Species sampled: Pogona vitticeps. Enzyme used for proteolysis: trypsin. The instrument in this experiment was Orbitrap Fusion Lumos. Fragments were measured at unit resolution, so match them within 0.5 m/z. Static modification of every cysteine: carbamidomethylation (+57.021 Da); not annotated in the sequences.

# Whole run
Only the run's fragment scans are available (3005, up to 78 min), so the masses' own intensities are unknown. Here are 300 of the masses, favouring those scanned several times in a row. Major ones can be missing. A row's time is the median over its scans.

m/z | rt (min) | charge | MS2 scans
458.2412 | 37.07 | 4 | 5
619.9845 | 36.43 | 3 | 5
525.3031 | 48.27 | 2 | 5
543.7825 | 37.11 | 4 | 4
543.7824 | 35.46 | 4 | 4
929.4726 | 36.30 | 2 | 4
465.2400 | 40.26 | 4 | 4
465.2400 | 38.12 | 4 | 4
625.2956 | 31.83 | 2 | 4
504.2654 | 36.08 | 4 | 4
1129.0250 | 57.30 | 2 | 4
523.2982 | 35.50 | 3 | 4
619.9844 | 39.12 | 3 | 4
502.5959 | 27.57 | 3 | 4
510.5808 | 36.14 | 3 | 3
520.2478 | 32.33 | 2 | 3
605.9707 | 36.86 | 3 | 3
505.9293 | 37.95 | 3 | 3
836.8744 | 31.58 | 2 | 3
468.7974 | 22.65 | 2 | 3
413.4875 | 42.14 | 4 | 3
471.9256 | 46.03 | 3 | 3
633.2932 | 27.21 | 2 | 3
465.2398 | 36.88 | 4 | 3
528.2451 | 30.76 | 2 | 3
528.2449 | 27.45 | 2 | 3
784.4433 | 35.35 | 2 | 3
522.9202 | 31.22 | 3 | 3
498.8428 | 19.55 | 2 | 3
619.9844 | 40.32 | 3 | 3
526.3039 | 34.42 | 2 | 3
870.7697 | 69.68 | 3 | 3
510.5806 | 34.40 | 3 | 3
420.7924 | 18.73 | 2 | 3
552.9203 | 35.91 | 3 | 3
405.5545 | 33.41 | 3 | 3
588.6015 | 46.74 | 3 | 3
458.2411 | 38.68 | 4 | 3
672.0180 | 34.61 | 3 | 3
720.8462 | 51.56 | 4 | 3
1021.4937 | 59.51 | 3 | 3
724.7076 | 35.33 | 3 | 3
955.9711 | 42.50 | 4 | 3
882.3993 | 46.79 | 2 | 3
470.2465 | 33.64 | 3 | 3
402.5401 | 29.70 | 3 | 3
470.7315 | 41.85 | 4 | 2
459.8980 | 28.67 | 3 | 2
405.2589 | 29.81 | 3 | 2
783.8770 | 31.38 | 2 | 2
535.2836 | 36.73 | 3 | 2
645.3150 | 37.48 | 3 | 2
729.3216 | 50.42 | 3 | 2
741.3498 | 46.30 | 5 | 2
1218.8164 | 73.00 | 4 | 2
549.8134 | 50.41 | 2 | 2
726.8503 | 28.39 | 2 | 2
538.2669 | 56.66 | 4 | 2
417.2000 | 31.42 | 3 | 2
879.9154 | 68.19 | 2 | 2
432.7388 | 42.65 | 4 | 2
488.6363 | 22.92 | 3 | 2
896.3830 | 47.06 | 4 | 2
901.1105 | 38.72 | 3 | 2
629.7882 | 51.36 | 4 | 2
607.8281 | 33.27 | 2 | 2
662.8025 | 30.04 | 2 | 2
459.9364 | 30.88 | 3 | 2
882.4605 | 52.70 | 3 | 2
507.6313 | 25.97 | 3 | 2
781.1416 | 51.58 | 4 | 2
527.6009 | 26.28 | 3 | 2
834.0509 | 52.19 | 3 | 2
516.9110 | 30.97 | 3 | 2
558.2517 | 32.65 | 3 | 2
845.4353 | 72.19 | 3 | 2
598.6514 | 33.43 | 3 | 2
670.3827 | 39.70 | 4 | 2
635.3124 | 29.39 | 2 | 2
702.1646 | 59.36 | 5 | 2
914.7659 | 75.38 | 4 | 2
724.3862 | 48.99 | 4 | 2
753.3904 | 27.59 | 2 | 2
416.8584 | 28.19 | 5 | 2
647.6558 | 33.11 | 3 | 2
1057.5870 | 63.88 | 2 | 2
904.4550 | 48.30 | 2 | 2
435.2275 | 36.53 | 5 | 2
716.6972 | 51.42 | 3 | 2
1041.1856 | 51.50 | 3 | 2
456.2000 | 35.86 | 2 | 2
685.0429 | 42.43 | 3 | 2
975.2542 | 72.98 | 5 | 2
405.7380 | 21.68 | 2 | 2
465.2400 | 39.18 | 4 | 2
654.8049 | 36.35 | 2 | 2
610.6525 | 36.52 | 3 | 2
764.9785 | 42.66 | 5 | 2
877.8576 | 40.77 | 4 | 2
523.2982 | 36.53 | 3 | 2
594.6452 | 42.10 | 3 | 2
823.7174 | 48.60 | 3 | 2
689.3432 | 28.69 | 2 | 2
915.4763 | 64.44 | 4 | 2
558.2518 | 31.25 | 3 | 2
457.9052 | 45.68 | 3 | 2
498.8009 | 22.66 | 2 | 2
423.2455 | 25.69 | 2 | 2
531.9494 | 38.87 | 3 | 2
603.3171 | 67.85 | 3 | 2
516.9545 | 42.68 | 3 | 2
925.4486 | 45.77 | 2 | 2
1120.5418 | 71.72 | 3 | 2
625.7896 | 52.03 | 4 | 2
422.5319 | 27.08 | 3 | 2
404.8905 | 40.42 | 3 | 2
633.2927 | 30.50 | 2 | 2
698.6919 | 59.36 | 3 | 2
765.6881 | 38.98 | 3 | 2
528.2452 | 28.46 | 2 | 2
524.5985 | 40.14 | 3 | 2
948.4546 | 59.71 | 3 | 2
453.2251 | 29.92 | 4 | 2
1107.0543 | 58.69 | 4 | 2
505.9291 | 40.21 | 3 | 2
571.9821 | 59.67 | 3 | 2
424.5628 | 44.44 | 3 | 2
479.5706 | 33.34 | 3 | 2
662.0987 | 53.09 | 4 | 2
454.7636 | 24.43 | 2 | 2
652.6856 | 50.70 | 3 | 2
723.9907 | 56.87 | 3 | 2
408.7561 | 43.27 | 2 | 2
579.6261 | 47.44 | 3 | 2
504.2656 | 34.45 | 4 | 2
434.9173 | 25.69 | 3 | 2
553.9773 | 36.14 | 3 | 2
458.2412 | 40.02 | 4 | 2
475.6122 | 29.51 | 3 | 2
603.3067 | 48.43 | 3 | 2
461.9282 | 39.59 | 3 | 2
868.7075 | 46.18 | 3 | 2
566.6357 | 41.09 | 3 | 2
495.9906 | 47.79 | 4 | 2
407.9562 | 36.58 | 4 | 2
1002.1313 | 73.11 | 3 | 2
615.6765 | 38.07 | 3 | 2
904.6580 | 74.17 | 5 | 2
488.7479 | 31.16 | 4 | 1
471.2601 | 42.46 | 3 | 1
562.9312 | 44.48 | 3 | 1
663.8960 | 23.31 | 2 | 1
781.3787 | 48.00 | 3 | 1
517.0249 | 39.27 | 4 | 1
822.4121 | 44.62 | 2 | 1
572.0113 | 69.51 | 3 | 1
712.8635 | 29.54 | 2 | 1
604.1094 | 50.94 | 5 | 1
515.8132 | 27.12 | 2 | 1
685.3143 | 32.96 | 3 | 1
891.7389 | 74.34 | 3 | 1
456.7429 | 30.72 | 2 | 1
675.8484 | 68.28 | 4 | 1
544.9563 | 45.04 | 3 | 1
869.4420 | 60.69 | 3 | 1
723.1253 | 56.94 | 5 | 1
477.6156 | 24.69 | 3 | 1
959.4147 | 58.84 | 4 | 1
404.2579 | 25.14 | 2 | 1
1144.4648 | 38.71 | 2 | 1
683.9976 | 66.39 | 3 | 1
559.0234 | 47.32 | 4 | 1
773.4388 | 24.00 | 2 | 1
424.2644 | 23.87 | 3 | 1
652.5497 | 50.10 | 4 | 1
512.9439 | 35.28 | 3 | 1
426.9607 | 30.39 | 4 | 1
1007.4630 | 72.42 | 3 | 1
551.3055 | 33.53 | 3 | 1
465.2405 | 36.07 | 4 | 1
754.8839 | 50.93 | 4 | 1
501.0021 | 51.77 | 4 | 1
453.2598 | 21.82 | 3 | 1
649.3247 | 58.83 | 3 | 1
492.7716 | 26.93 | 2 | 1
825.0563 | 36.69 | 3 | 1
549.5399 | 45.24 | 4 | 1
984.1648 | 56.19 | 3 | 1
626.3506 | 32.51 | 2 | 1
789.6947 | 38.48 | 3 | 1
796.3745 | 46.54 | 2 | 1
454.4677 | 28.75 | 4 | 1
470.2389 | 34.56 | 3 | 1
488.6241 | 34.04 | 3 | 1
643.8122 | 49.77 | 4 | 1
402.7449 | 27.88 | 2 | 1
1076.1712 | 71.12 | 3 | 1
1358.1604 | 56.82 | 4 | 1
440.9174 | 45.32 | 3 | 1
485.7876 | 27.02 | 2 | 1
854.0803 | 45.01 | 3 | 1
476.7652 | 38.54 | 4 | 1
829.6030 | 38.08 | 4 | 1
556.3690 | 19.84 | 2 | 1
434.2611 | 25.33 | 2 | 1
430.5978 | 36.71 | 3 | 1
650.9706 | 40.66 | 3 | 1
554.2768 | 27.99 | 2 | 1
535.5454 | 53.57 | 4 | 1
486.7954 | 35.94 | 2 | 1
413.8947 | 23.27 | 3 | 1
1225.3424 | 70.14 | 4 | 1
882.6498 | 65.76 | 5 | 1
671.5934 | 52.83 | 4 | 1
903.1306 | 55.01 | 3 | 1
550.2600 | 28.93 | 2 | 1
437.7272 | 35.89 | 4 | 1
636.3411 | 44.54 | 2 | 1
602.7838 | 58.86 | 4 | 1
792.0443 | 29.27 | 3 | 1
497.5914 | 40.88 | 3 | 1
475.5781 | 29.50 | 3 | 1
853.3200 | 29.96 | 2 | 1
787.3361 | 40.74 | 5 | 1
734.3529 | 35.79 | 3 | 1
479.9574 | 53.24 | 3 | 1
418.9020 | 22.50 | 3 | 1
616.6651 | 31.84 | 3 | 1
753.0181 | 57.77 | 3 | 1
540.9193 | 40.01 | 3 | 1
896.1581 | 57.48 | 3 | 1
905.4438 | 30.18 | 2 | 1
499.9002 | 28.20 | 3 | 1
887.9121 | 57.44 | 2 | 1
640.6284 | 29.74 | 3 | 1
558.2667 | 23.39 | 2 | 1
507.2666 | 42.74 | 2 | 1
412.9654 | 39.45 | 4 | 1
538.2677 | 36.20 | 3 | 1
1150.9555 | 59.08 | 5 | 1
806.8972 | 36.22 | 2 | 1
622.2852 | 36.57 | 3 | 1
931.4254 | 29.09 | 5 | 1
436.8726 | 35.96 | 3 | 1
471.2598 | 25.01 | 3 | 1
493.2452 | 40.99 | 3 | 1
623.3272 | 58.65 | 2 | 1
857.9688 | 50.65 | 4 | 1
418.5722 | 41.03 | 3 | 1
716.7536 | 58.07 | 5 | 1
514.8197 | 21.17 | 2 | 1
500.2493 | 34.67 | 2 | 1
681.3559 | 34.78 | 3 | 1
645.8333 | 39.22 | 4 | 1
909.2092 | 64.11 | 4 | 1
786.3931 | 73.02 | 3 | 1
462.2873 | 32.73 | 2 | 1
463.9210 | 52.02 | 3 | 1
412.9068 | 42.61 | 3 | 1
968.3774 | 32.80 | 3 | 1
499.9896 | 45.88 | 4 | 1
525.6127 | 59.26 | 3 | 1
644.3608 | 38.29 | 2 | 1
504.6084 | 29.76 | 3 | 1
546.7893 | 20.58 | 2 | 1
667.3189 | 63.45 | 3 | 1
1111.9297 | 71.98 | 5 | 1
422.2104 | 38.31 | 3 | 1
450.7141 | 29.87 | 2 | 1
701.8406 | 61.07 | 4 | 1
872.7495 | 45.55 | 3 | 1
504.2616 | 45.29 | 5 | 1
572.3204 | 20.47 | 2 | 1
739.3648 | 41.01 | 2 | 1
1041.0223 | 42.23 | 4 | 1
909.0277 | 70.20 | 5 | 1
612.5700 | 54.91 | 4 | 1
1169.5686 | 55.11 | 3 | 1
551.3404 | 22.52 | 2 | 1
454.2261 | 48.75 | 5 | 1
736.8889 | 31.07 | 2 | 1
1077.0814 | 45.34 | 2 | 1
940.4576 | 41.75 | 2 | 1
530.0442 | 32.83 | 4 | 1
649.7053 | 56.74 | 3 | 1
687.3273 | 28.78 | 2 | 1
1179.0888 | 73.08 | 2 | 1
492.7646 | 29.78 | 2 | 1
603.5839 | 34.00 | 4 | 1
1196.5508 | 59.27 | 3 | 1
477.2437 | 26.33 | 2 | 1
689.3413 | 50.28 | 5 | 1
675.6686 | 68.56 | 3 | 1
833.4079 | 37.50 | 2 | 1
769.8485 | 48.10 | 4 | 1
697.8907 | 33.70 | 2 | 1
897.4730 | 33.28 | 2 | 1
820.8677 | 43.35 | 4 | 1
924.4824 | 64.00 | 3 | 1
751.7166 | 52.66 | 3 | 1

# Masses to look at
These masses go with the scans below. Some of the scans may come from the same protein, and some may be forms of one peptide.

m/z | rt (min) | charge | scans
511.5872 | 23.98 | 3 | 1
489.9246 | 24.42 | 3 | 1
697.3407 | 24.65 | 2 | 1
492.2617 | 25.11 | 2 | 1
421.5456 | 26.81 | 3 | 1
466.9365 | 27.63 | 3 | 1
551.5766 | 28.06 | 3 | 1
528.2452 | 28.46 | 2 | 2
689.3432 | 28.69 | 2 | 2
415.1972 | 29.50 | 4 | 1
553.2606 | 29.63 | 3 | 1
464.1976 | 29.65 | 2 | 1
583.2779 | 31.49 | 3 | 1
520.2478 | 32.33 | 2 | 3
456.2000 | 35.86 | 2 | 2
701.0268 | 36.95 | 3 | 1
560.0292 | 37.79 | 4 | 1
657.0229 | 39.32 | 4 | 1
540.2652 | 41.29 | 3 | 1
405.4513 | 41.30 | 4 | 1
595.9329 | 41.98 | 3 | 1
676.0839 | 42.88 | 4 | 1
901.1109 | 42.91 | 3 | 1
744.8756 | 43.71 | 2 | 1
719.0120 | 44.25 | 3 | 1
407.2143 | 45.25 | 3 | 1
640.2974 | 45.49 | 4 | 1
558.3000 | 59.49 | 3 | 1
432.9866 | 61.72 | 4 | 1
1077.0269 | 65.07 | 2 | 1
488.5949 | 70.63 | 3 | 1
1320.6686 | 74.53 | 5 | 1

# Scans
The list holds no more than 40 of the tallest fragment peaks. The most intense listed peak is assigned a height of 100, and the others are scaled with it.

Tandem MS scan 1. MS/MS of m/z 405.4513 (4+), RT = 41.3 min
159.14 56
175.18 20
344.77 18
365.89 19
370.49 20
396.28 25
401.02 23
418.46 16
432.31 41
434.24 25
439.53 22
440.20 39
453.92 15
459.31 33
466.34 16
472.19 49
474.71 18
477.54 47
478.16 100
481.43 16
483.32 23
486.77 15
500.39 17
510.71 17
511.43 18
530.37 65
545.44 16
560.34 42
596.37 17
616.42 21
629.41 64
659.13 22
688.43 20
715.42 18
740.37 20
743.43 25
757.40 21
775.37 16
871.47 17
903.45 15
Fragment matches: y(1) (175.18), p-H2O++++ (401.02), y(3) (459.31), y(13)+++ (511.43), y(4) (530.37), b(10)++ (545.44), y(10)++ (616.42), y(5) (629.41), b(7) (715.42), y(6) (757.40)
Match: SGDQRGNFQVAHFR
ID confidence: 99%
From: Phosphatidylethanolamine-binding protein 1 (PEBP1, A0A6J0SCF1)

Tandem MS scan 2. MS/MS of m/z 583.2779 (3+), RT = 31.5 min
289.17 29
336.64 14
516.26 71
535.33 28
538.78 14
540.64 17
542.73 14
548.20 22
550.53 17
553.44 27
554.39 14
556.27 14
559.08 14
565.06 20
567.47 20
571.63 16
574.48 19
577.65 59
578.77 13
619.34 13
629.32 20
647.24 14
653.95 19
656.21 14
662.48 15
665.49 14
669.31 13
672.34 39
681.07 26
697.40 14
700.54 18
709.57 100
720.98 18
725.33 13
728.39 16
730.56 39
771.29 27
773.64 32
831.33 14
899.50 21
Fragment matches: y(2) (289.17), y(5)++ (336.64), y(13)+++ (516.26), y(4) (535.33), b(10)++ (538.78), y(9)++ (550.53), p-H2O+++ (577.65), y(5) (672.34), y(11)++ (681.07), y(12)++ (709.57), b(13)++ (730.56), y(6) (771.29), y(13)++ (773.64), y(7) (899.50)
Match: SDKGTCTVKVHMDNR
ID confidence: 99%
From: T-kininogen 1-like (LOC110088341, A0A6J0V005)

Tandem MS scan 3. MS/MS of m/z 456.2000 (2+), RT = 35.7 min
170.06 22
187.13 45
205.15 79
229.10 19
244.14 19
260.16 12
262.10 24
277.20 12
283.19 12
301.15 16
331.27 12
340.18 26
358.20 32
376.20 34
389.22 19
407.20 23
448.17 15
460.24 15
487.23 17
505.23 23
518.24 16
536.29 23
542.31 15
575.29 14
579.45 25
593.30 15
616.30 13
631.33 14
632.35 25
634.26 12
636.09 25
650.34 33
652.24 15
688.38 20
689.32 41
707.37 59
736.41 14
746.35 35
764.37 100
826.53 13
Fragment matches: y(2)-H2O (187.13), y(2) (205.15), y(3)-H2O (244.14), b(2) (260.16), y(3) (262.10), y(4)-H2O (301.15), y(5) (376.20), b(3)-H2O (389.22), b(3) (407.20), y(6)-H2O (487.23), y(6) (505.23), b(4)-H2O (518.24), b(4) (536.29), b(5)-H2O (575.29), b(5) (593.30), b(6)-H2O (632.35), y(7)-H2O (634.26), b(6) (650.34), y(7) (652.24), b(7)-H2O (689.32), b(7) (707.37), a(8) (736.41), b(8)-H2O (746.35), b(8) (764.37)
Match: KMFEGGGGE
ID confidence: 99%
From: Troponin I, fast skeletal muscle (TNNI2, A0ABM5F8N1)

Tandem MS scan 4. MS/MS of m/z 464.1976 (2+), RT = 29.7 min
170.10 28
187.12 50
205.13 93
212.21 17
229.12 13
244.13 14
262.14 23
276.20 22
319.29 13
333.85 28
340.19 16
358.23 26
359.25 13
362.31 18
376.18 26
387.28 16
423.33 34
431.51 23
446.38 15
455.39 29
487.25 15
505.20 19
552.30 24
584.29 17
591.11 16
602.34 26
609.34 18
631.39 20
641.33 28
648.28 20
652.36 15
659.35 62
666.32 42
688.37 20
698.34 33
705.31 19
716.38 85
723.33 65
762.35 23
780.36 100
Against scan 3, the neutral mass is about 16.00 Da heavier. Shared peaks include that scan's y(2), y(3), y(5), y(6) and y(7). Shifted by that mass: that scan's b(2) to 276.20, b(3) to 423.33, b(4) to 552.30, b(5) to 609.34, b(6) to 666.32.
Fragment matches: y(2)-H2O (187.12), y(2) (205.13), y(3)-H2O (244.13), y(3) (262.14), b(2) (276.20), y(4) (319.29), b(6)++ (333.85), b(7)++ (362.31), y(5) (376.18), b(3) (423.33), p-H2O++ (455.39), y(6)-H2O (487.25), y(6) (505.20), b(4) (552.30), b(5) (609.34), b(6)-H2O (648.28), y(7) (652.36), b(6) (666.32), b(7)-H2O (705.31), b(7) (723.33), b(8)-H2O (762.35), b(8) (780.36)
Match: KM[Oxidation]FEGGGGE
ID confidence: 99%
From: Troponin I, fast skeletal muscle (TNNI2, A0ABM5F8N1)

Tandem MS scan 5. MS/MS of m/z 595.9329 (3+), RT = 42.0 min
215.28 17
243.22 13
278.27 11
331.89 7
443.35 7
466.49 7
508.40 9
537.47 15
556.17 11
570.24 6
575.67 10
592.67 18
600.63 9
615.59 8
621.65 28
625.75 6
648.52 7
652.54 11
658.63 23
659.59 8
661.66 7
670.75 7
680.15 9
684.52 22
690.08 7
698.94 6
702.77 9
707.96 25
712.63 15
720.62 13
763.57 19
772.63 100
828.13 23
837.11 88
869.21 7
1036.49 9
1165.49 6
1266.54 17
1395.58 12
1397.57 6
Fragment matches: a(2) (215.28), b(2) (243.22), y(2) (278.27), a(4) (443.35), y(4) (508.40), y(9)++ (600.63), y(10)++ (658.63), y(11)-H2O++ (698.94), y(11)++ (707.96), y(12)-H2O++ (763.57), y(12)++ (772.63), y(13)-H2O++ (828.13), y(13)++ (837.11), y(11)-NH3 (1397.57)
Match: IEEVDEERYDTEMK
ID confidence: 99%
From: Troponin I, fast skeletal muscle (TNNI2, A0ABM5F8N1)

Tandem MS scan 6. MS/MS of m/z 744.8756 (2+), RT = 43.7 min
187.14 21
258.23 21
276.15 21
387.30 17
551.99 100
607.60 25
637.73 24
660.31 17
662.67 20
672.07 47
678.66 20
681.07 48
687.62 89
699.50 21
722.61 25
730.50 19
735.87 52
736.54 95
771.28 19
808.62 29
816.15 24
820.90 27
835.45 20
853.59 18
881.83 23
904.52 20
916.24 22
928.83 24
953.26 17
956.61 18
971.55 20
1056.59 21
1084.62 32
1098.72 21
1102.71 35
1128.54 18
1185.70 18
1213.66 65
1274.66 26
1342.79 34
Fragment matches: a(2) (187.14), y(2)-H2O (258.23), y(2) (276.15), b(4) or y(3)-H2O (387.30), y(8)++ (551.99), b(10)++ (607.60), b(11)++ (672.07), y(11)-H2O++ (678.66), y(11)++ (687.62), p-H2O++ (735.87), b(8) (971.55), a(9) (1056.59), b(9) (1084.62), y(8) (1102.71), a(10) (1185.70), b(10) (1213.66), y(10) (1274.66), b(11) (1342.79)
Match: DVGDWRKNIEEK
ID confidence: 99%
From: Troponin I, fast skeletal muscle (TNNI2, A0ABM5F8N1)

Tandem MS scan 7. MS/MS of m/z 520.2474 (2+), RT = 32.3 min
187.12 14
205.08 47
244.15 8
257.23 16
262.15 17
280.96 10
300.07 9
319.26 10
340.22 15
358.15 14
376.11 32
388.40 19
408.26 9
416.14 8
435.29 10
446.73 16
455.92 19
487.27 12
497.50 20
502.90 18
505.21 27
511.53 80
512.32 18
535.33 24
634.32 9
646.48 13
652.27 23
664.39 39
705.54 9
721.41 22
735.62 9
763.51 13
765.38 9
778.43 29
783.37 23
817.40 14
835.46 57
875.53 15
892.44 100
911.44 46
Against scan 3, this peptide measures about 128.09 Da heavier. Shared peaks include scan 3's y(2), y(3), y(5), y(6) and y(7). Shifted by that mass: that scan's b(2) to 388.40 (b(3) here), b(3) to 535.33 (b(4) here), b(4) to 664.39 (b(5) here), b(5) to 721.41 (b(6) here), b(6) to 778.43 (b(7) here).
Fragment matches: y(2)-H2O (187.12), y(2) (205.08), y(3)-H2O (244.15), b(2) (257.23), y(3) (262.15), y(4) (319.26), y(5)-H2O (358.15), y(5) (376.11), b(3) (388.40), y(6) (505.21), p-H2O++ (511.53), b(4) (535.33), y(7)-H2O (634.32), y(7) (652.27), b(5) (664.39), b(6) (721.41), b(7) (778.43), y(8) (783.37), b(8)-H2O (817.40), b(8) (835.46), b(9)-NH3 (875.53), b(9) (892.44), y(9) (911.44)
Match: KKMFEGGGGE
ID confidence: 99%
From: Troponin I, fast skeletal muscle (TNNI2, A0ABM5F8N1)

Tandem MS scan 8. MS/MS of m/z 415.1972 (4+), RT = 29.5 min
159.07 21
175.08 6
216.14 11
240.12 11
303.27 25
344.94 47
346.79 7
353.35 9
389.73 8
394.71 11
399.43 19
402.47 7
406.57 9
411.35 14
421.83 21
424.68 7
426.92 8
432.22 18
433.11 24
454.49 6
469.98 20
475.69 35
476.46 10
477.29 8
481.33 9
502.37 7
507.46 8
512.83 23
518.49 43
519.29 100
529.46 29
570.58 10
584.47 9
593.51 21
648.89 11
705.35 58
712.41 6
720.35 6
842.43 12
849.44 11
Fragment matches: imm(W) (159.07), y(1) (175.08), b(2) (216.14), y(2) (303.27), b(6)++ (344.94), y(5)++ or y(8)+++ (353.35), y(6)++ (421.83), y(3) (432.22), y(4)-NH3 (502.37), y(4) (519.29), y(8)++ (529.46), b(9)++ (570.58), y(9)-H2O++ (584.47), y(9)++ (593.51), y(5) (705.35), y(6) (842.43)
Match: SQEQKSQHWSEQR
ID confidence: 99%
From: Myomesin-2 (MYOM2, A0A6J0SPQ0)

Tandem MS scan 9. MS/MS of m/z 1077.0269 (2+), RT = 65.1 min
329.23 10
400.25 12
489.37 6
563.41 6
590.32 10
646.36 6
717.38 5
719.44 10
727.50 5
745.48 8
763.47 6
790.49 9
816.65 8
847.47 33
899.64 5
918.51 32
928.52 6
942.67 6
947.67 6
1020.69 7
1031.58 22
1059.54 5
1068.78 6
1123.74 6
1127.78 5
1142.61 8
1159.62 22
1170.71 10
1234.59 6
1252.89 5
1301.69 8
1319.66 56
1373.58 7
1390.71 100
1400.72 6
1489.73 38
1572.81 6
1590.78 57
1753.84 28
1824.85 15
Fragment matches: b(3) (329.23), b(4) (400.25), y(4) (489.37), b(5) (563.41), y(5) (590.32), b(6)-H2O (646.36), y(6) (719.44), b(7) (763.47), y(7) (790.49), b(8)-H2O (816.65), y(8) (847.47), y(9) (918.51), y(10) (1031.58), y(11)-NH3 (1142.61), y(11) (1159.62), y(12)-H2O (1301.69), y(12) (1319.66), y(13)-NH3 (1373.58), y(13) (1390.71), y(14) (1489.73), y(15)-H2O (1572.81), y(15) (1590.78), y(16) (1753.84), y(17) (1824.85)
Match: SLQAYTVACQLAGAETGAWR
ID confidence: 99%
From: IgGFc-binding protein-like (LOC110091491, A0A6J0VEM1)

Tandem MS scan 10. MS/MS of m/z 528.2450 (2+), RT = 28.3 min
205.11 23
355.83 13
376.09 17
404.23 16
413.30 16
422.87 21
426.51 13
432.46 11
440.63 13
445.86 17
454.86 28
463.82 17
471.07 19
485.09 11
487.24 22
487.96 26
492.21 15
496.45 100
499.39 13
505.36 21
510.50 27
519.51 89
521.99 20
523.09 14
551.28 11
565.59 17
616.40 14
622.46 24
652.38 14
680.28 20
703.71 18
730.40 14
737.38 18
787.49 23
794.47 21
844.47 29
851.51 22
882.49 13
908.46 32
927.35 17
Relative to scan 7, the neutral mass is about 16.00 Da heavier. Recurring here: scan 7's y(2), y(5), y(6) and y(7). Shifted by that mass: scan 7's b(3) to 404.23, b(4) to 551.28, b(5) to 680.28, b(6) to 737.38, b(7) to 794.47.
Fragment matches: y(2) (205.11), y(5) (376.09), b(3) (404.23), y(6)-H2O (487.24), y(6) (505.36), p-H2O++ (519.51), b(4) (551.28), y(7) (652.38), b(5) (680.28), b(6) (737.38), b(7) (794.47), b(8) (851.51), b(9) (908.46), y(9) (927.35)
Match: KKM[Oxidation]FEGGGGE
ID confidence: 99%
From: Troponin I, fast skeletal muscle (TNNI2, A0ABM5F8N1)

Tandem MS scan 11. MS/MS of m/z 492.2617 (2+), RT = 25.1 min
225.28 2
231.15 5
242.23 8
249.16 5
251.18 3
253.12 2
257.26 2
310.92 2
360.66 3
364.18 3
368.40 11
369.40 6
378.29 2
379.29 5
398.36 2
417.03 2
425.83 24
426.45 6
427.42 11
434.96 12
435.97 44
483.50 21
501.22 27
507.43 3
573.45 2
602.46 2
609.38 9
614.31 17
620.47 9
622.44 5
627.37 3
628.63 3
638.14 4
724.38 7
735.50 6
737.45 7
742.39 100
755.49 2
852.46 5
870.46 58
Fragment matches: b(2)-NH3 (225.28), y(2)-H2O (231.15), b(2) (242.23), y(2) (249.16), y(4)++ (251.18), y(3) (364.18), b(6)++ (368.40), b(7)++ (425.83), y(7)++ (435.97), y(4) (501.22), b(5)-H2O (602.46), y(5) (614.31), b(5) (620.47), y(6)-H2O (724.38), b(6) (735.50), y(6) (742.39), y(7)-H2O (852.46), y(7) (870.46)
Match: IKKLHDDD
ID confidence: 99%
From: ATPase inhibitor, mitochondrial (ATP5IF1, A0A6J0V3U2)

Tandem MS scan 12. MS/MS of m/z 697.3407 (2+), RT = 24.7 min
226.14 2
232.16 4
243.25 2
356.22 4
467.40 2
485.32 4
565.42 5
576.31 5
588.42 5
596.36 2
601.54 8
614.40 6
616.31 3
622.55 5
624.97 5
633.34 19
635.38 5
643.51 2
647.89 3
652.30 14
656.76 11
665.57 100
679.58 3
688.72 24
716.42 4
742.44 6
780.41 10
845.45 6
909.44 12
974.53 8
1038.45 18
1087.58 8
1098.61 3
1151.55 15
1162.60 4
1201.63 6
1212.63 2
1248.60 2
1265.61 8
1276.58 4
Fragment matches: b(2)-NH3 (226.14), y(2) (232.16), b(2) (243.25), b(3) (356.22), b(4)-H2O (467.40), b(4) (485.32), y(5) (565.42), y(10)++ (576.31), b(5)-H2O (596.36), b(5) (614.40), y(11)++ (633.34), y(6)-NH3 (635.38), y(6) (652.30), b(6) (742.44), y(7) (780.41), y(8) (909.44), y(9) (1038.45), y(10) (1151.55), b(10) (1162.60), b(11)-H2O (1201.63), y(11)-NH3 (1248.60), y(11) (1265.61)
Match: KNIEEKSGM[Oxidation]EGR
ID confidence: 99%
From: Troponin I, fast skeletal muscle (TNNI2, A0ABM5F8N1)

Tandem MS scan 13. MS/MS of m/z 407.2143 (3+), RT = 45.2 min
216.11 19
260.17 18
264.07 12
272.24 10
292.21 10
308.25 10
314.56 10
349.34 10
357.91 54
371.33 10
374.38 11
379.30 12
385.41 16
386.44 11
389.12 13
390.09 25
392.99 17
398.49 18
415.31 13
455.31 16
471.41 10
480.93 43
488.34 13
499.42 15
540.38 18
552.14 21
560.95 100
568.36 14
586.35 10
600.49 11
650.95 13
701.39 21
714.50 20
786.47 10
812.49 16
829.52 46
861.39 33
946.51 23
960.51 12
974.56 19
Fragment matches: y(2) or b(2) (260.17), y(6)++ (357.91), y(3) or y(9)+++ (374.38), b(6)-H2O++ (379.30), y(8)++ or b(8)++ (480.93), y(9)++ (560.95), y(6) (714.50), y(7) (829.52), y(8) or b(8) (960.51)
Match: VCMDLRANLK
ID confidence: 99%
From: Troponin I, fast skeletal muscle (TNNI2, A0ABM5F8N1)

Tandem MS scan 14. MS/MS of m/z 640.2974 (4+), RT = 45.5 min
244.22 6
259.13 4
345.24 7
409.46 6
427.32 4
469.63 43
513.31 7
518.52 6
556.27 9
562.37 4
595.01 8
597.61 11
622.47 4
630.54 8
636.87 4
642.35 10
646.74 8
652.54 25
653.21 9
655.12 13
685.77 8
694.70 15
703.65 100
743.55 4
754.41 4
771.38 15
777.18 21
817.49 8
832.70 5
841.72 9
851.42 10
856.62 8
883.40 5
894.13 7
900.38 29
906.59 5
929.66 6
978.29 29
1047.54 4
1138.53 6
Fragment matches: y(2) (244.22), y(7)++ (409.46), y(18)+++ (652.54), y(19)+++ (685.77), b(7)-H2O (754.41), y(21)+++ (771.38), y(7) (817.49), y(16)++ (894.13), y(17)++ (929.66), y(18)++ (978.29)
Match: MN[Deamidated]EEVPATESEHETGVPHLPEPK
ID confidence: 50%
From: T-kininogen 1-like (LOC110088341, A0A6J0V005), if the peptide is right

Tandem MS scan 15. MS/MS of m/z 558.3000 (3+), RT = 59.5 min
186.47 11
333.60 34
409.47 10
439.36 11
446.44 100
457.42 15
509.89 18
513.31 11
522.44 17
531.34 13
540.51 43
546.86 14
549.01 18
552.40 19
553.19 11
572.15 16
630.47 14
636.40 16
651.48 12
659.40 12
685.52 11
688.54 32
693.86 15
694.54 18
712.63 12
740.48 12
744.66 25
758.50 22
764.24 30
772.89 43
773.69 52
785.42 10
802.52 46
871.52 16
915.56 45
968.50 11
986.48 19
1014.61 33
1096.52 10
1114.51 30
Fragment matches: y(3) (333.60), y(4) (446.44), b(6)-H2O (513.31), b(6) (531.34), b(11)-H2O++ (549.01), p-H2O+++ (552.40), y(10)++ (572.15), y(11)++ (636.40), b(7) (659.40), y(6) (688.54), y(12)++ (693.86), b(8)-H2O (740.48), y(13)++ (744.66), b(8) (758.50), y(14)++ (772.89), y(7)-NH3 (785.42), y(7) (802.52), b(9) (871.52), y(8) (915.56), y(9) (1014.61), b(11)-H2O (1096.52), b(11) (1114.51)
Match: GAGTDEKVLNEILASR
ID confidence: 99%
From: Annexin (ANXA5, A0A6J0SQA9)

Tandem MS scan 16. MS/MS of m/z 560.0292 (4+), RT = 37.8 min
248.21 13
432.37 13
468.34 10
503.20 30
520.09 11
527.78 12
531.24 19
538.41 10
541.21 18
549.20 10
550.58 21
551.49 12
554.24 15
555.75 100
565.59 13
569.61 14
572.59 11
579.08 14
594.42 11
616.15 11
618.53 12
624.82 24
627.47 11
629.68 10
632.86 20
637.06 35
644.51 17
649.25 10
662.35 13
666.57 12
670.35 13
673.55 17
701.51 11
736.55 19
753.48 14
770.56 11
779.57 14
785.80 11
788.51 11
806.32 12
Fragment matches: y(3) (432.37), b(4) (503.20), y(4) (531.24), p-H2O++++ (555.75), y(5) (644.51)
Match: EVHHHNWHEVNSSLVKER
ID confidence: 90%
From: Myomesin-2 (MYOM2, A0A6J0SPQ0)

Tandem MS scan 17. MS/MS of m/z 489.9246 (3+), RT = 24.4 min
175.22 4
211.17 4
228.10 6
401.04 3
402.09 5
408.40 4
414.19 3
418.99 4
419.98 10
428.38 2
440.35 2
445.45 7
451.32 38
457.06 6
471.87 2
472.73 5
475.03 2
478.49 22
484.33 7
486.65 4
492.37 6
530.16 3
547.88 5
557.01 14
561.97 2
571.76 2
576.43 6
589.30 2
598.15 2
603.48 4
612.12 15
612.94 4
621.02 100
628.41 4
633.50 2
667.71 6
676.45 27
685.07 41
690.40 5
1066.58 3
Fragment matches: y(1) (175.22), b(2)-NH3 (211.17), b(2) (228.10), y(6)-NH3++ (419.98), y(3) (440.35), y(10)-H2O+++ or y(10)-NH3+++ (451.32), y(7)++ (492.37), y(8)++ (557.01), y(9)-H2O++ or y(9)-NH3++ (612.12), y(9)++ (621.02), y(10)++ (685.07)
Match: VQQEQKMRQHR
ID confidence: 99%
From: Voltage-dependent L-type calcium channel subunit beta-1 (CACNB1, A0ABM5GRN2)

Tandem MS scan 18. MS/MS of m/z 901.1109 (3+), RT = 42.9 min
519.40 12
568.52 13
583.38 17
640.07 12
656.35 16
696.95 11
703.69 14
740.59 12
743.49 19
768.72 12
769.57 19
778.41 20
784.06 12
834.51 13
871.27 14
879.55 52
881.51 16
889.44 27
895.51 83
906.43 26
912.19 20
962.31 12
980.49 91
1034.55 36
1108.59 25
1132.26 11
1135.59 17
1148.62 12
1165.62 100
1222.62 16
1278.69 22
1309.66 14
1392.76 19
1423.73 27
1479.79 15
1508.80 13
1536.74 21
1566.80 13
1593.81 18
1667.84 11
Fragment matches: y(4) (519.40), b(11)++ (568.52), y(10)++ (583.38), y(11)++ (640.07), b(7) (656.35), y(12)++ (696.95), y(13)++ (740.59), b(8) (743.49), b(15)++ (768.72), y(6) (778.41), y(14)++ (784.06), y(15)++ (834.51), y(7) (879.55), b(9)-NH3 or y(16)-H2O++ (889.44), p-H2O+++ (895.51), b(9) (906.43), b(18)++ (912.19), y(8) (980.49), b(10) (1034.55), y(9) (1108.59), b(11) (1135.59), b(22)++ or y(10)-NH3 (1148.62), y(10) (1165.62), b(12) (1222.62), y(11) (1278.69), b(13) (1309.66), y(12) (1392.76), b(14) (1423.73), y(13) (1479.79), b(15) (1536.74), y(14) (1566.80), b(16) (1593.81), y(15) (1667.84)
Match: AASRQAASYQTSSNLGKTTCVLCAR
ID confidence: 99%
From: Myomesin-2 (MYOM2, A0A6J0SPQ0)

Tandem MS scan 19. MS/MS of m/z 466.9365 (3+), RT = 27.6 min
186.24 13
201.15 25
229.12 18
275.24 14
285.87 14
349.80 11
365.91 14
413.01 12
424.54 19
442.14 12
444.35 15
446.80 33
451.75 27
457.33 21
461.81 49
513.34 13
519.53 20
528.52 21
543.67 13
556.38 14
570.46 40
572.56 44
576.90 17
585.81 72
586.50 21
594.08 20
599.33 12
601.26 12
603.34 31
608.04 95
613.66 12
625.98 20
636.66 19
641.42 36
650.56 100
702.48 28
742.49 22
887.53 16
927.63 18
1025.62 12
Fragment matches: a(2) (201.15), b(2) (229.12), y(2) (275.24), y(5)++ (285.87), b(10)++ (513.34), y(10)-H2O++ (519.53), y(10)++ (528.52), y(5) (570.46), y(11)-H2O++ (576.90), y(11)++ (585.81), y(12)-H2O++ (641.42), y(12)++ (650.56), y(7) (742.49), y(9) (927.63), b(10) (1025.62)
Match: VEDQGKATPVVKK
ID confidence: 99%
From: Phosphoglycerate mutase (BPGM, A0A6J0V8V7)

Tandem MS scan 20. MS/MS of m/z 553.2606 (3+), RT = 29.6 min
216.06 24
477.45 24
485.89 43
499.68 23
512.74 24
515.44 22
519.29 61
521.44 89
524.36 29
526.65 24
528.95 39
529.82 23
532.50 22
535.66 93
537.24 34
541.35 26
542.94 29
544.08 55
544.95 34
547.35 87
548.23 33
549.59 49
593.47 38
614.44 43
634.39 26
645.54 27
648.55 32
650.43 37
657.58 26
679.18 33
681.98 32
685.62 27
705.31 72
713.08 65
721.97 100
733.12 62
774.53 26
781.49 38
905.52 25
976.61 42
The same neutral mass as scan 8, at another charge and at about the same time. Recurring here: that scan's b(2), y(4), y(5) and y(9)++.
Fragment matches: b(2) (216.06), b(8)++ (477.45), y(7)++ (485.89), y(4) (519.29), y(12)+++ (524.36), p-H2O+++ (547.35), y(9)++ (593.47), y(10)++ (657.58), y(5) (705.31), y(11)++ (721.97)
Match: SQEQKSQHWSEQR
ID confidence: 99%
From: Myomesin-2 (MYOM2, A0A6J0SPQ0)

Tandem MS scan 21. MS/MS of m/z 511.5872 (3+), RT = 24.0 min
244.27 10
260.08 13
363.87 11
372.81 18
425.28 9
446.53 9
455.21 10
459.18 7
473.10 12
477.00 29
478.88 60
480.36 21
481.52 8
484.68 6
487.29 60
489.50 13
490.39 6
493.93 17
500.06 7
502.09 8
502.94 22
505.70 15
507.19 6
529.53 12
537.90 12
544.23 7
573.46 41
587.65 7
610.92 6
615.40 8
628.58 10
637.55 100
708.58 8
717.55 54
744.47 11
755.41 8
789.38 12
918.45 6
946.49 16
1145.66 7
Fragment matches: y(4)++ (244.27), b(2) (260.08), y(6)-H2O++ (363.87), y(6)++ (372.81), b(4) (459.18), y(12)+++ (478.88), y(4) (487.29), p-H2O+++ (505.70), y(9)++ (537.90), y(10)++ (573.46), y(5) (615.40), y(11)-H2O++ (628.58), y(11)++ (637.55), y(12)-H2O++ (708.58), y(12)++ (717.55), y(6) (744.47), b(7) (789.38), b(8) (918.45), y(8) (946.49), y(10) (1145.66)
Match: VCKAQSDEKPQSR
ID confidence: 99%
From: TP53-binding protein 1 isoform X1 (TP53BP1, A0ABM5EWY4)

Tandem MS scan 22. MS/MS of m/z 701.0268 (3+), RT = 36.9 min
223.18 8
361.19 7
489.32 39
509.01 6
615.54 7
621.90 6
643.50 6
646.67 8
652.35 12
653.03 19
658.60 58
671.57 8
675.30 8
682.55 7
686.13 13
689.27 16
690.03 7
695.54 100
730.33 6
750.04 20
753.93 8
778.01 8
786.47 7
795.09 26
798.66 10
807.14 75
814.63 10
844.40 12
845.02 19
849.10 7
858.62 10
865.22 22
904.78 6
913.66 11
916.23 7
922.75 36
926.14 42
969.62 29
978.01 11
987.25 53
Fragment matches: -
Match: no peptide assigned

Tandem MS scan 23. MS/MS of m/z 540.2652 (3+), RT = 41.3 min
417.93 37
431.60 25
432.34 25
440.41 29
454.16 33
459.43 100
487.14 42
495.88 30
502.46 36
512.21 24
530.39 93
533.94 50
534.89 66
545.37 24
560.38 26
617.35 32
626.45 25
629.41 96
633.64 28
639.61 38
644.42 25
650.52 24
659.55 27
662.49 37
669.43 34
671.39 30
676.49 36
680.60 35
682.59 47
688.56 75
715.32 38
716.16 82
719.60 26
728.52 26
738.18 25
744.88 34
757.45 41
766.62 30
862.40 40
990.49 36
The same neutral mass as scan 1, in a different charge state and at about the same time. The peaks in common include that scan's b(7), b(10)++, y(3), y(4), y(5) and y(6).
Fragment matches: b(8)++ (431.60), y(11)+++ (454.16), y(3) (459.43), b(9)++ (495.88), y(4) (530.39), b(10)++ (545.37), y(5) (629.41), y(11)++ (680.60), b(7) (715.32), y(12)++ (738.18), y(6) (757.45), y(13)++ (766.62), b(8) (862.40), b(9) (990.49)
Match: SGDQRGNFQVAHFR
ID confidence: 99%
From: Phosphatidylethanolamine-binding protein 1 (PEBP1, A0A6J0SCF1)

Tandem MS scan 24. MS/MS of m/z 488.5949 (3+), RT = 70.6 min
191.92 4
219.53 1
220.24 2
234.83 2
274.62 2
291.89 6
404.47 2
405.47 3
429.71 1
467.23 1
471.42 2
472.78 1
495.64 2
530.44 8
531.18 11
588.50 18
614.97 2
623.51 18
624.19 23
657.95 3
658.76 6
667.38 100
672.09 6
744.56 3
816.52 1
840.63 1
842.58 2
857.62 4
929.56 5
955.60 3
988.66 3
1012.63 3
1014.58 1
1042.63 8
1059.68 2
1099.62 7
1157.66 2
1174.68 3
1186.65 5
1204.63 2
Fragment matches: y(10)++ (530.44), b(10)++ (531.18), y(6) (588.50), y(12)++ (623.51), y(13)-H2O++ (657.95), y(7) (744.56), y(8) (857.62), b(9)-H2O (929.56), y(9) (988.66), y(10) (1059.68), y(11) (1174.68)
Match: MSADAMLRALLGSK
ID confidence: 99%
From: Troponin I, fast skeletal muscle (TNNI2, A0ABM5F8N1)

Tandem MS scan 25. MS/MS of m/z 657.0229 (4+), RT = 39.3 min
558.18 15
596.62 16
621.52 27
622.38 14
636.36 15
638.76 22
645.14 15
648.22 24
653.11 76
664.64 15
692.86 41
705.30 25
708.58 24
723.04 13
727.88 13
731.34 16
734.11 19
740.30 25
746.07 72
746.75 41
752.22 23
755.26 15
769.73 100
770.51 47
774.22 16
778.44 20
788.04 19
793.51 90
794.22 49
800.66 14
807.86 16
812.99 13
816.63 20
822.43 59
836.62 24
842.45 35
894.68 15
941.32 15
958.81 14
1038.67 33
Fragment matches: y(14)+++ (558.18), y(15)+++ or b(11)-H2O++ (596.62), y(17)+++ (692.86), y(5) (705.30), y(11)++ (708.58), y(18)+++ (746.07), y(19)+++ or b(14)-H2O++ (769.73), y(20)+++ (793.51), y(13)++ (807.86), y(21)+++ (822.43), y(14)++ (836.62), y(6) (842.45), y(7) (941.32), y(16)++ (958.81), y(17)++ (1038.67)
Match: CSAACCEDGKASMQQVHQCIER
ID confidence: 99%
From: Protein FAM136A (FAM136A, A0ABM5EQ42)

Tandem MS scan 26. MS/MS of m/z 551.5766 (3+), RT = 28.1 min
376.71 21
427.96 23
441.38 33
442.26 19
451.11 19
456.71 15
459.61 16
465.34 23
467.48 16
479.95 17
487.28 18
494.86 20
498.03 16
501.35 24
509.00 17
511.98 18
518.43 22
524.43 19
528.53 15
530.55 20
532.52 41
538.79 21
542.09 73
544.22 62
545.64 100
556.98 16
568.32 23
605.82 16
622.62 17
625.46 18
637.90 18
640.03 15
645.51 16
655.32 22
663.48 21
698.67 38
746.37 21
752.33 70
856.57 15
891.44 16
Fragment matches: p-H2O+++ (545.64), y(4) (568.32), y(10)++ (605.82), y(5) (655.32), y(11)++ (663.48), y(12)++ (698.67), y(6) (752.33)
Match: QKADSAYHPSCTCK
ID confidence: 99%
From: Choline dehydrogenase (CHDH, A0ABM5FK18)

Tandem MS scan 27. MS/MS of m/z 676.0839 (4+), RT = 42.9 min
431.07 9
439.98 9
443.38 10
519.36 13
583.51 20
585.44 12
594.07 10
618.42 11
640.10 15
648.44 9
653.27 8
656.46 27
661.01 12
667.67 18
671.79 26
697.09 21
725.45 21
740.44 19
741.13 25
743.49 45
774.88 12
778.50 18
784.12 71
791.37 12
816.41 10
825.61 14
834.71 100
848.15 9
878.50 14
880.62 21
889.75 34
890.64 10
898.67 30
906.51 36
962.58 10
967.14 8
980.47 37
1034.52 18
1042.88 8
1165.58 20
The same neutral mass as scan 18, in a different charge state and at about the same time. The peaks in common include scan 18's y(8), y(10), y(10)++, y(11)++, y(12)++, y(13)++, y(14)++ and y(15)++.
Fragment matches: y(4) (519.36), y(10)++ (583.51), b(6) (585.44), y(5) (618.42), y(11)++ (640.10), b(7) (656.46), p-H2O++++ (671.79), y(12)++ (697.09), b(8)-H2O (725.45), y(13)++ (740.44), b(8) (743.49), y(6) (778.50), y(14)++ (784.12), y(15)-H2O++ (825.61), y(15)++ (834.71), a(9) (878.50), y(16)-H2O++ (889.75), y(16)++ (898.67), b(9) (906.51), b(19)++ or y(8)-H2O (962.58), y(8) (980.47), b(10) (1034.52), b(20)++ (1042.88), y(10) (1165.58)
Match: AASRQAASYQTSSNLGKTTCVLCAR
ID confidence: 99%
From: Myomesin-2 (MYOM2, A0A6J0SPQ0)

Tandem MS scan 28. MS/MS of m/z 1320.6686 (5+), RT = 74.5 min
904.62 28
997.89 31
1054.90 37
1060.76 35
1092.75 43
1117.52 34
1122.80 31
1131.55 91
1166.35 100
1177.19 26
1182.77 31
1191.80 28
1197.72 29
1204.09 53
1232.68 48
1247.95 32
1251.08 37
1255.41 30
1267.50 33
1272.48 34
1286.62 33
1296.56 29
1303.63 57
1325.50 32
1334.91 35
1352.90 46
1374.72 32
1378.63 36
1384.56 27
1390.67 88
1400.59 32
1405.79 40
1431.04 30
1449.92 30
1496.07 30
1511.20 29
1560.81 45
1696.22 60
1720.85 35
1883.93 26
Fragment matches: -
Match: none found

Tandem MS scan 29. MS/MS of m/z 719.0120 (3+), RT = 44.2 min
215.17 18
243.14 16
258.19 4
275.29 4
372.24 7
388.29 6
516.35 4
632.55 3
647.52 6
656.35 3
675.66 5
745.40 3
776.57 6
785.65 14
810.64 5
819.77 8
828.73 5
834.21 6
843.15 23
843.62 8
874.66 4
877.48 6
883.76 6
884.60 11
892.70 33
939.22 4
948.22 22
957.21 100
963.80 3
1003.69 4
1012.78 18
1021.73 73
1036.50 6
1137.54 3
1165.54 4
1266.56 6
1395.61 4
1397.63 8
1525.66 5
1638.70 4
Relative to scan 5, the neutral mass is about 369.24 Da heavier. The peaks in common include scan 5's b(2). Shifted by that mass, divided by the ion's charge: that scan's y(4) to 877.48 (y(7) here), y(9)++ to 785.65 (y(12)++ here), y(10)++ to 843.15 (y(13)++ here), y(11)++ to 892.70 (y(14)++ here), y(12)++ to 957.21 (y(15)++ here).
Fragment matches: a(2) (215.17), b(2) (243.14), y(2)-NH3 (258.19), y(2) (275.29), b(3) (372.24), y(3) (388.29), y(4) (516.35), y(10)++ (656.35), y(12)++ (785.65), y(13)++ (843.15), y(7) (877.48), b(14)++ (884.60), y(14)++ (892.70), y(15)-H2O++ (948.22), y(15)++ (957.21), y(16)-H2O++ (1012.78), y(16)++ (1021.73), y(9)-H2O (1137.54)
Match: IEEVDEERYDTEMKLQK
ID confidence: 99%
From: Troponin I, fast skeletal muscle (TNNI2, A0ABM5F8N1)

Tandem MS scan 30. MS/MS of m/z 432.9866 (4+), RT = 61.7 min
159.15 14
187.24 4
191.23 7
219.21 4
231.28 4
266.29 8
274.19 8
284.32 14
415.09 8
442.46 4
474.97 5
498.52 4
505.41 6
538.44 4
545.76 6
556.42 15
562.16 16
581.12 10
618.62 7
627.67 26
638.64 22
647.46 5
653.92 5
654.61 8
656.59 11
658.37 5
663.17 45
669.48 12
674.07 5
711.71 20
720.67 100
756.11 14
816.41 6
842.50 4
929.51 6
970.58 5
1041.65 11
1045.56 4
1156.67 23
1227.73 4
Fragment matches: a(2) (191.23), b(2) (219.21), y(2)-H2O (266.29), y(2) (284.32), y(12)+++ (442.46), y(9)++ (505.41), y(5)-H2O (538.44), y(5) (556.42), y(10)++ (562.16), y(11)-H2O++ (618.62), y(11)++ (627.67), y(12)++ (663.17), y(6) (669.48), y(13)-H2O++ (711.71), y(13)++ (720.67), y(14)++ (756.11), b(9)-H2O (929.51), b(11)-NH3 (1156.67)
Match: MSADAMLRALLGSKHK
ID confidence: 99%
From: Troponin I, fast skeletal muscle (TNNI2, A0ABM5F8N1)

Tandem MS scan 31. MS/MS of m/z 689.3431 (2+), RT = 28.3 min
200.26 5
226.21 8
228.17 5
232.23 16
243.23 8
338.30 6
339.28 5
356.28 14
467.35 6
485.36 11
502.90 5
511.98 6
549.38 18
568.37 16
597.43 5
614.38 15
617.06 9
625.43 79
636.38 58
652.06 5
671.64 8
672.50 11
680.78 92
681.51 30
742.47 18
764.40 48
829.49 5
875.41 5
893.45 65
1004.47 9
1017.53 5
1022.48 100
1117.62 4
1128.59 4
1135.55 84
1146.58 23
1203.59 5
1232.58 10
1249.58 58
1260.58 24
Compared with scan 12, the neutral mass is about 16.00 Da lighter. The peaks in common include scan 12's b(2), b(3), b(4), b(5), b(6) and y(2). Shifted by that mass: scan 12's b(10) to 1146.58, y(5) to 549.38, y(6) to 636.38, y(7) to 764.40, y(8) to 893.45.
Fragment matches: b(2)-NH3 (226.21), y(2) (232.23), b(2) (243.23), b(3)-H2O (338.30), b(3) (356.28), b(4)-H2O (467.35), b(4) (485.36), y(9)-H2O++ (502.90), y(9)++ (511.98), y(5) (549.38), y(10)++ (568.37), b(5)-NH3 (597.43), b(5) (614.38), y(11)++ (625.43), y(6) (636.38), p-H2O++ (680.78), b(6) (742.47), y(7) (764.40), b(7) (829.49), y(8)-H2O (875.41), y(8) (893.45), y(9)-H2O (1004.47), b(9) (1017.53), y(9) (1022.48), y(10)-H2O (1117.62), b(10)-H2O (1128.59), y(10) (1135.55), b(10) (1146.58), b(11) (1203.59), y(11)-NH3 (1232.58), y(11) (1249.58)
Match: KNIEEKSGMEGR
ID confidence: 99%
From: Troponin I, fast skeletal muscle (TNNI2, A0ABM5F8N1)

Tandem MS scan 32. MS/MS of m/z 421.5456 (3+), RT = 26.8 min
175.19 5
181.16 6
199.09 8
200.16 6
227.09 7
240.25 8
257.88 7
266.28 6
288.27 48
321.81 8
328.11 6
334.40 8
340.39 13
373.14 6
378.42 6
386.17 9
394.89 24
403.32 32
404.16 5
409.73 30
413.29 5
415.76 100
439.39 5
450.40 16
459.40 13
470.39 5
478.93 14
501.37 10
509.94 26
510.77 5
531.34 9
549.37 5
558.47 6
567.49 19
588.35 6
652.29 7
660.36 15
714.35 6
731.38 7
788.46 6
Fragment matches: y(1) (175.19), b(2)-H2O (227.09), y(4)++ (266.28), y(2) (288.27), y(5)-H2O++ (321.81), b(3)-H2O (328.11), y(8)+++ (340.39), y(3)-NH3 (386.17), y(6)++ (394.89), y(3) (403.32), y(3) M+1 (404.16), p-H2O+++ (415.76), y(7)-H2O++ (450.40), y(7)++ (459.40), y(8)++ (509.94), y(4) (531.34), y(9)++ (567.49), y(5) (660.36), b(6)-H2O (714.35), y(6) (788.46)
Match: EDTEKEKDLR
ID confidence: 99%
From: Troponin I, fast skeletal muscle (TNNI2, A0ABM5F8N1)

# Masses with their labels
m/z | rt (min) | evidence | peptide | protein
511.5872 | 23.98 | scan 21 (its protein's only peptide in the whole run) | VCKAQSDEKPQSR | TP53BP1 (rests on one peptide)
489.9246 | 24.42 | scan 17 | VQQEQKMRQHR | CACNB1
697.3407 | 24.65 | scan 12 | KNIEEKSGM[Oxidation]EGR | TNNI2
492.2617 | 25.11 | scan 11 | IKKLHDDD | ATP5IF1
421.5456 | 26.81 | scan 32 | EDTEKEKDLR | TNNI2
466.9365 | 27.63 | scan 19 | VEDQGKATPVVKK | BPGM
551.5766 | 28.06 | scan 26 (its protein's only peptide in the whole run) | QKADSAYHPSCTCK | CHDH (rests on one peptide)
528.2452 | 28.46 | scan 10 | KKM[Oxidation]FEGGGGE | TNNI2
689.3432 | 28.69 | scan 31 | KNIEEKSGMEGR | TNNI2
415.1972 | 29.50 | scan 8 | SQEQKSQHWSEQR | MYOM2
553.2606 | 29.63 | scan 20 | SQEQKSQHWSEQR | MYOM2
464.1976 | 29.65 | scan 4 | KM[Oxidation]FEGGGGE | TNNI2
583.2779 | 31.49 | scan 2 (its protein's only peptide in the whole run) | SDKGTCTVKVHMDNR | T-kininogen 1-like (A0A6J0V005) (rests on one peptide)
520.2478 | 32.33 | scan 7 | KKMFEGGGGE | TNNI2
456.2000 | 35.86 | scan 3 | KMFEGGGGE | TNNI2
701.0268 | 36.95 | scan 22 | unlabelled | -
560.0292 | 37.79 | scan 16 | EVHHHNWHEVNSSLVKER | MYOM2
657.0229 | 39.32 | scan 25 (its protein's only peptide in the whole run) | CSAACCEDGKASMQQVHQCIER | FAM136A (rests on one peptide)
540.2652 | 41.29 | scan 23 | SGDQRGNFQVAHFR | PEBP1
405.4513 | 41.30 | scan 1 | SGDQRGNFQVAHFR | PEBP1
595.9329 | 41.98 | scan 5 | IEEVDEERYDTEMK | TNNI2
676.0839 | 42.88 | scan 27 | AASRQAASYQTSSNLGKTTCVLCAR | MYOM2
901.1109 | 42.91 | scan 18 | AASRQAASYQTSSNLGKTTCVLCAR | MYOM2
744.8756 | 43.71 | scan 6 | DVGDWRKNIEEK | TNNI2
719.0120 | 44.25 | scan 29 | IEEVDEERYDTEMKLQK | TNNI2
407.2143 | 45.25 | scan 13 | VCMDLRANLK | TNNI2
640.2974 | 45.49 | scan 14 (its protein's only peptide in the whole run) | MN[Deamidated]EEVPATESEHETGVPHLPEPK (uncertain) | T-kininogen 1-like (A0A6J0V005), if the peptide is right (rests on one peptide)
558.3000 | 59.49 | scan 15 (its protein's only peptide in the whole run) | GAGTDEKVLNEILASR | ANXA5 (rests on one peptide)
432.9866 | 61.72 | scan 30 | MSADAMLRALLGSKHK | TNNI2
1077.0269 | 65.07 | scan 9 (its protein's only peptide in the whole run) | SLQAYTVACQLAGAETGAWR | IgGFc-binding protein-like (A0A6J0VEM1) (rests on one peptide)
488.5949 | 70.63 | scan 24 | MSADAMLRALLGSK | TNNI2
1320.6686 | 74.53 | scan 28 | unlabelled | -

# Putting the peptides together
- Scans 3, 4, 5, 6, 7, 10, 12, 13, 24, 29, 30, 31 and 32: 10 peptides of Troponin I, fast skeletal muscle (TNNI2, A0ABM5F8N1). These scans cover residues 94-110, 139-164 and 169-206 of its 206 residues.
- Scans 8, 16, 18, 20 and 27: 3 peptides of Myomesin-2 (MYOM2, A0A6J0SPQ0). These scans cover residues 37-61, 80-92 and 743-760 of its 1454 residues.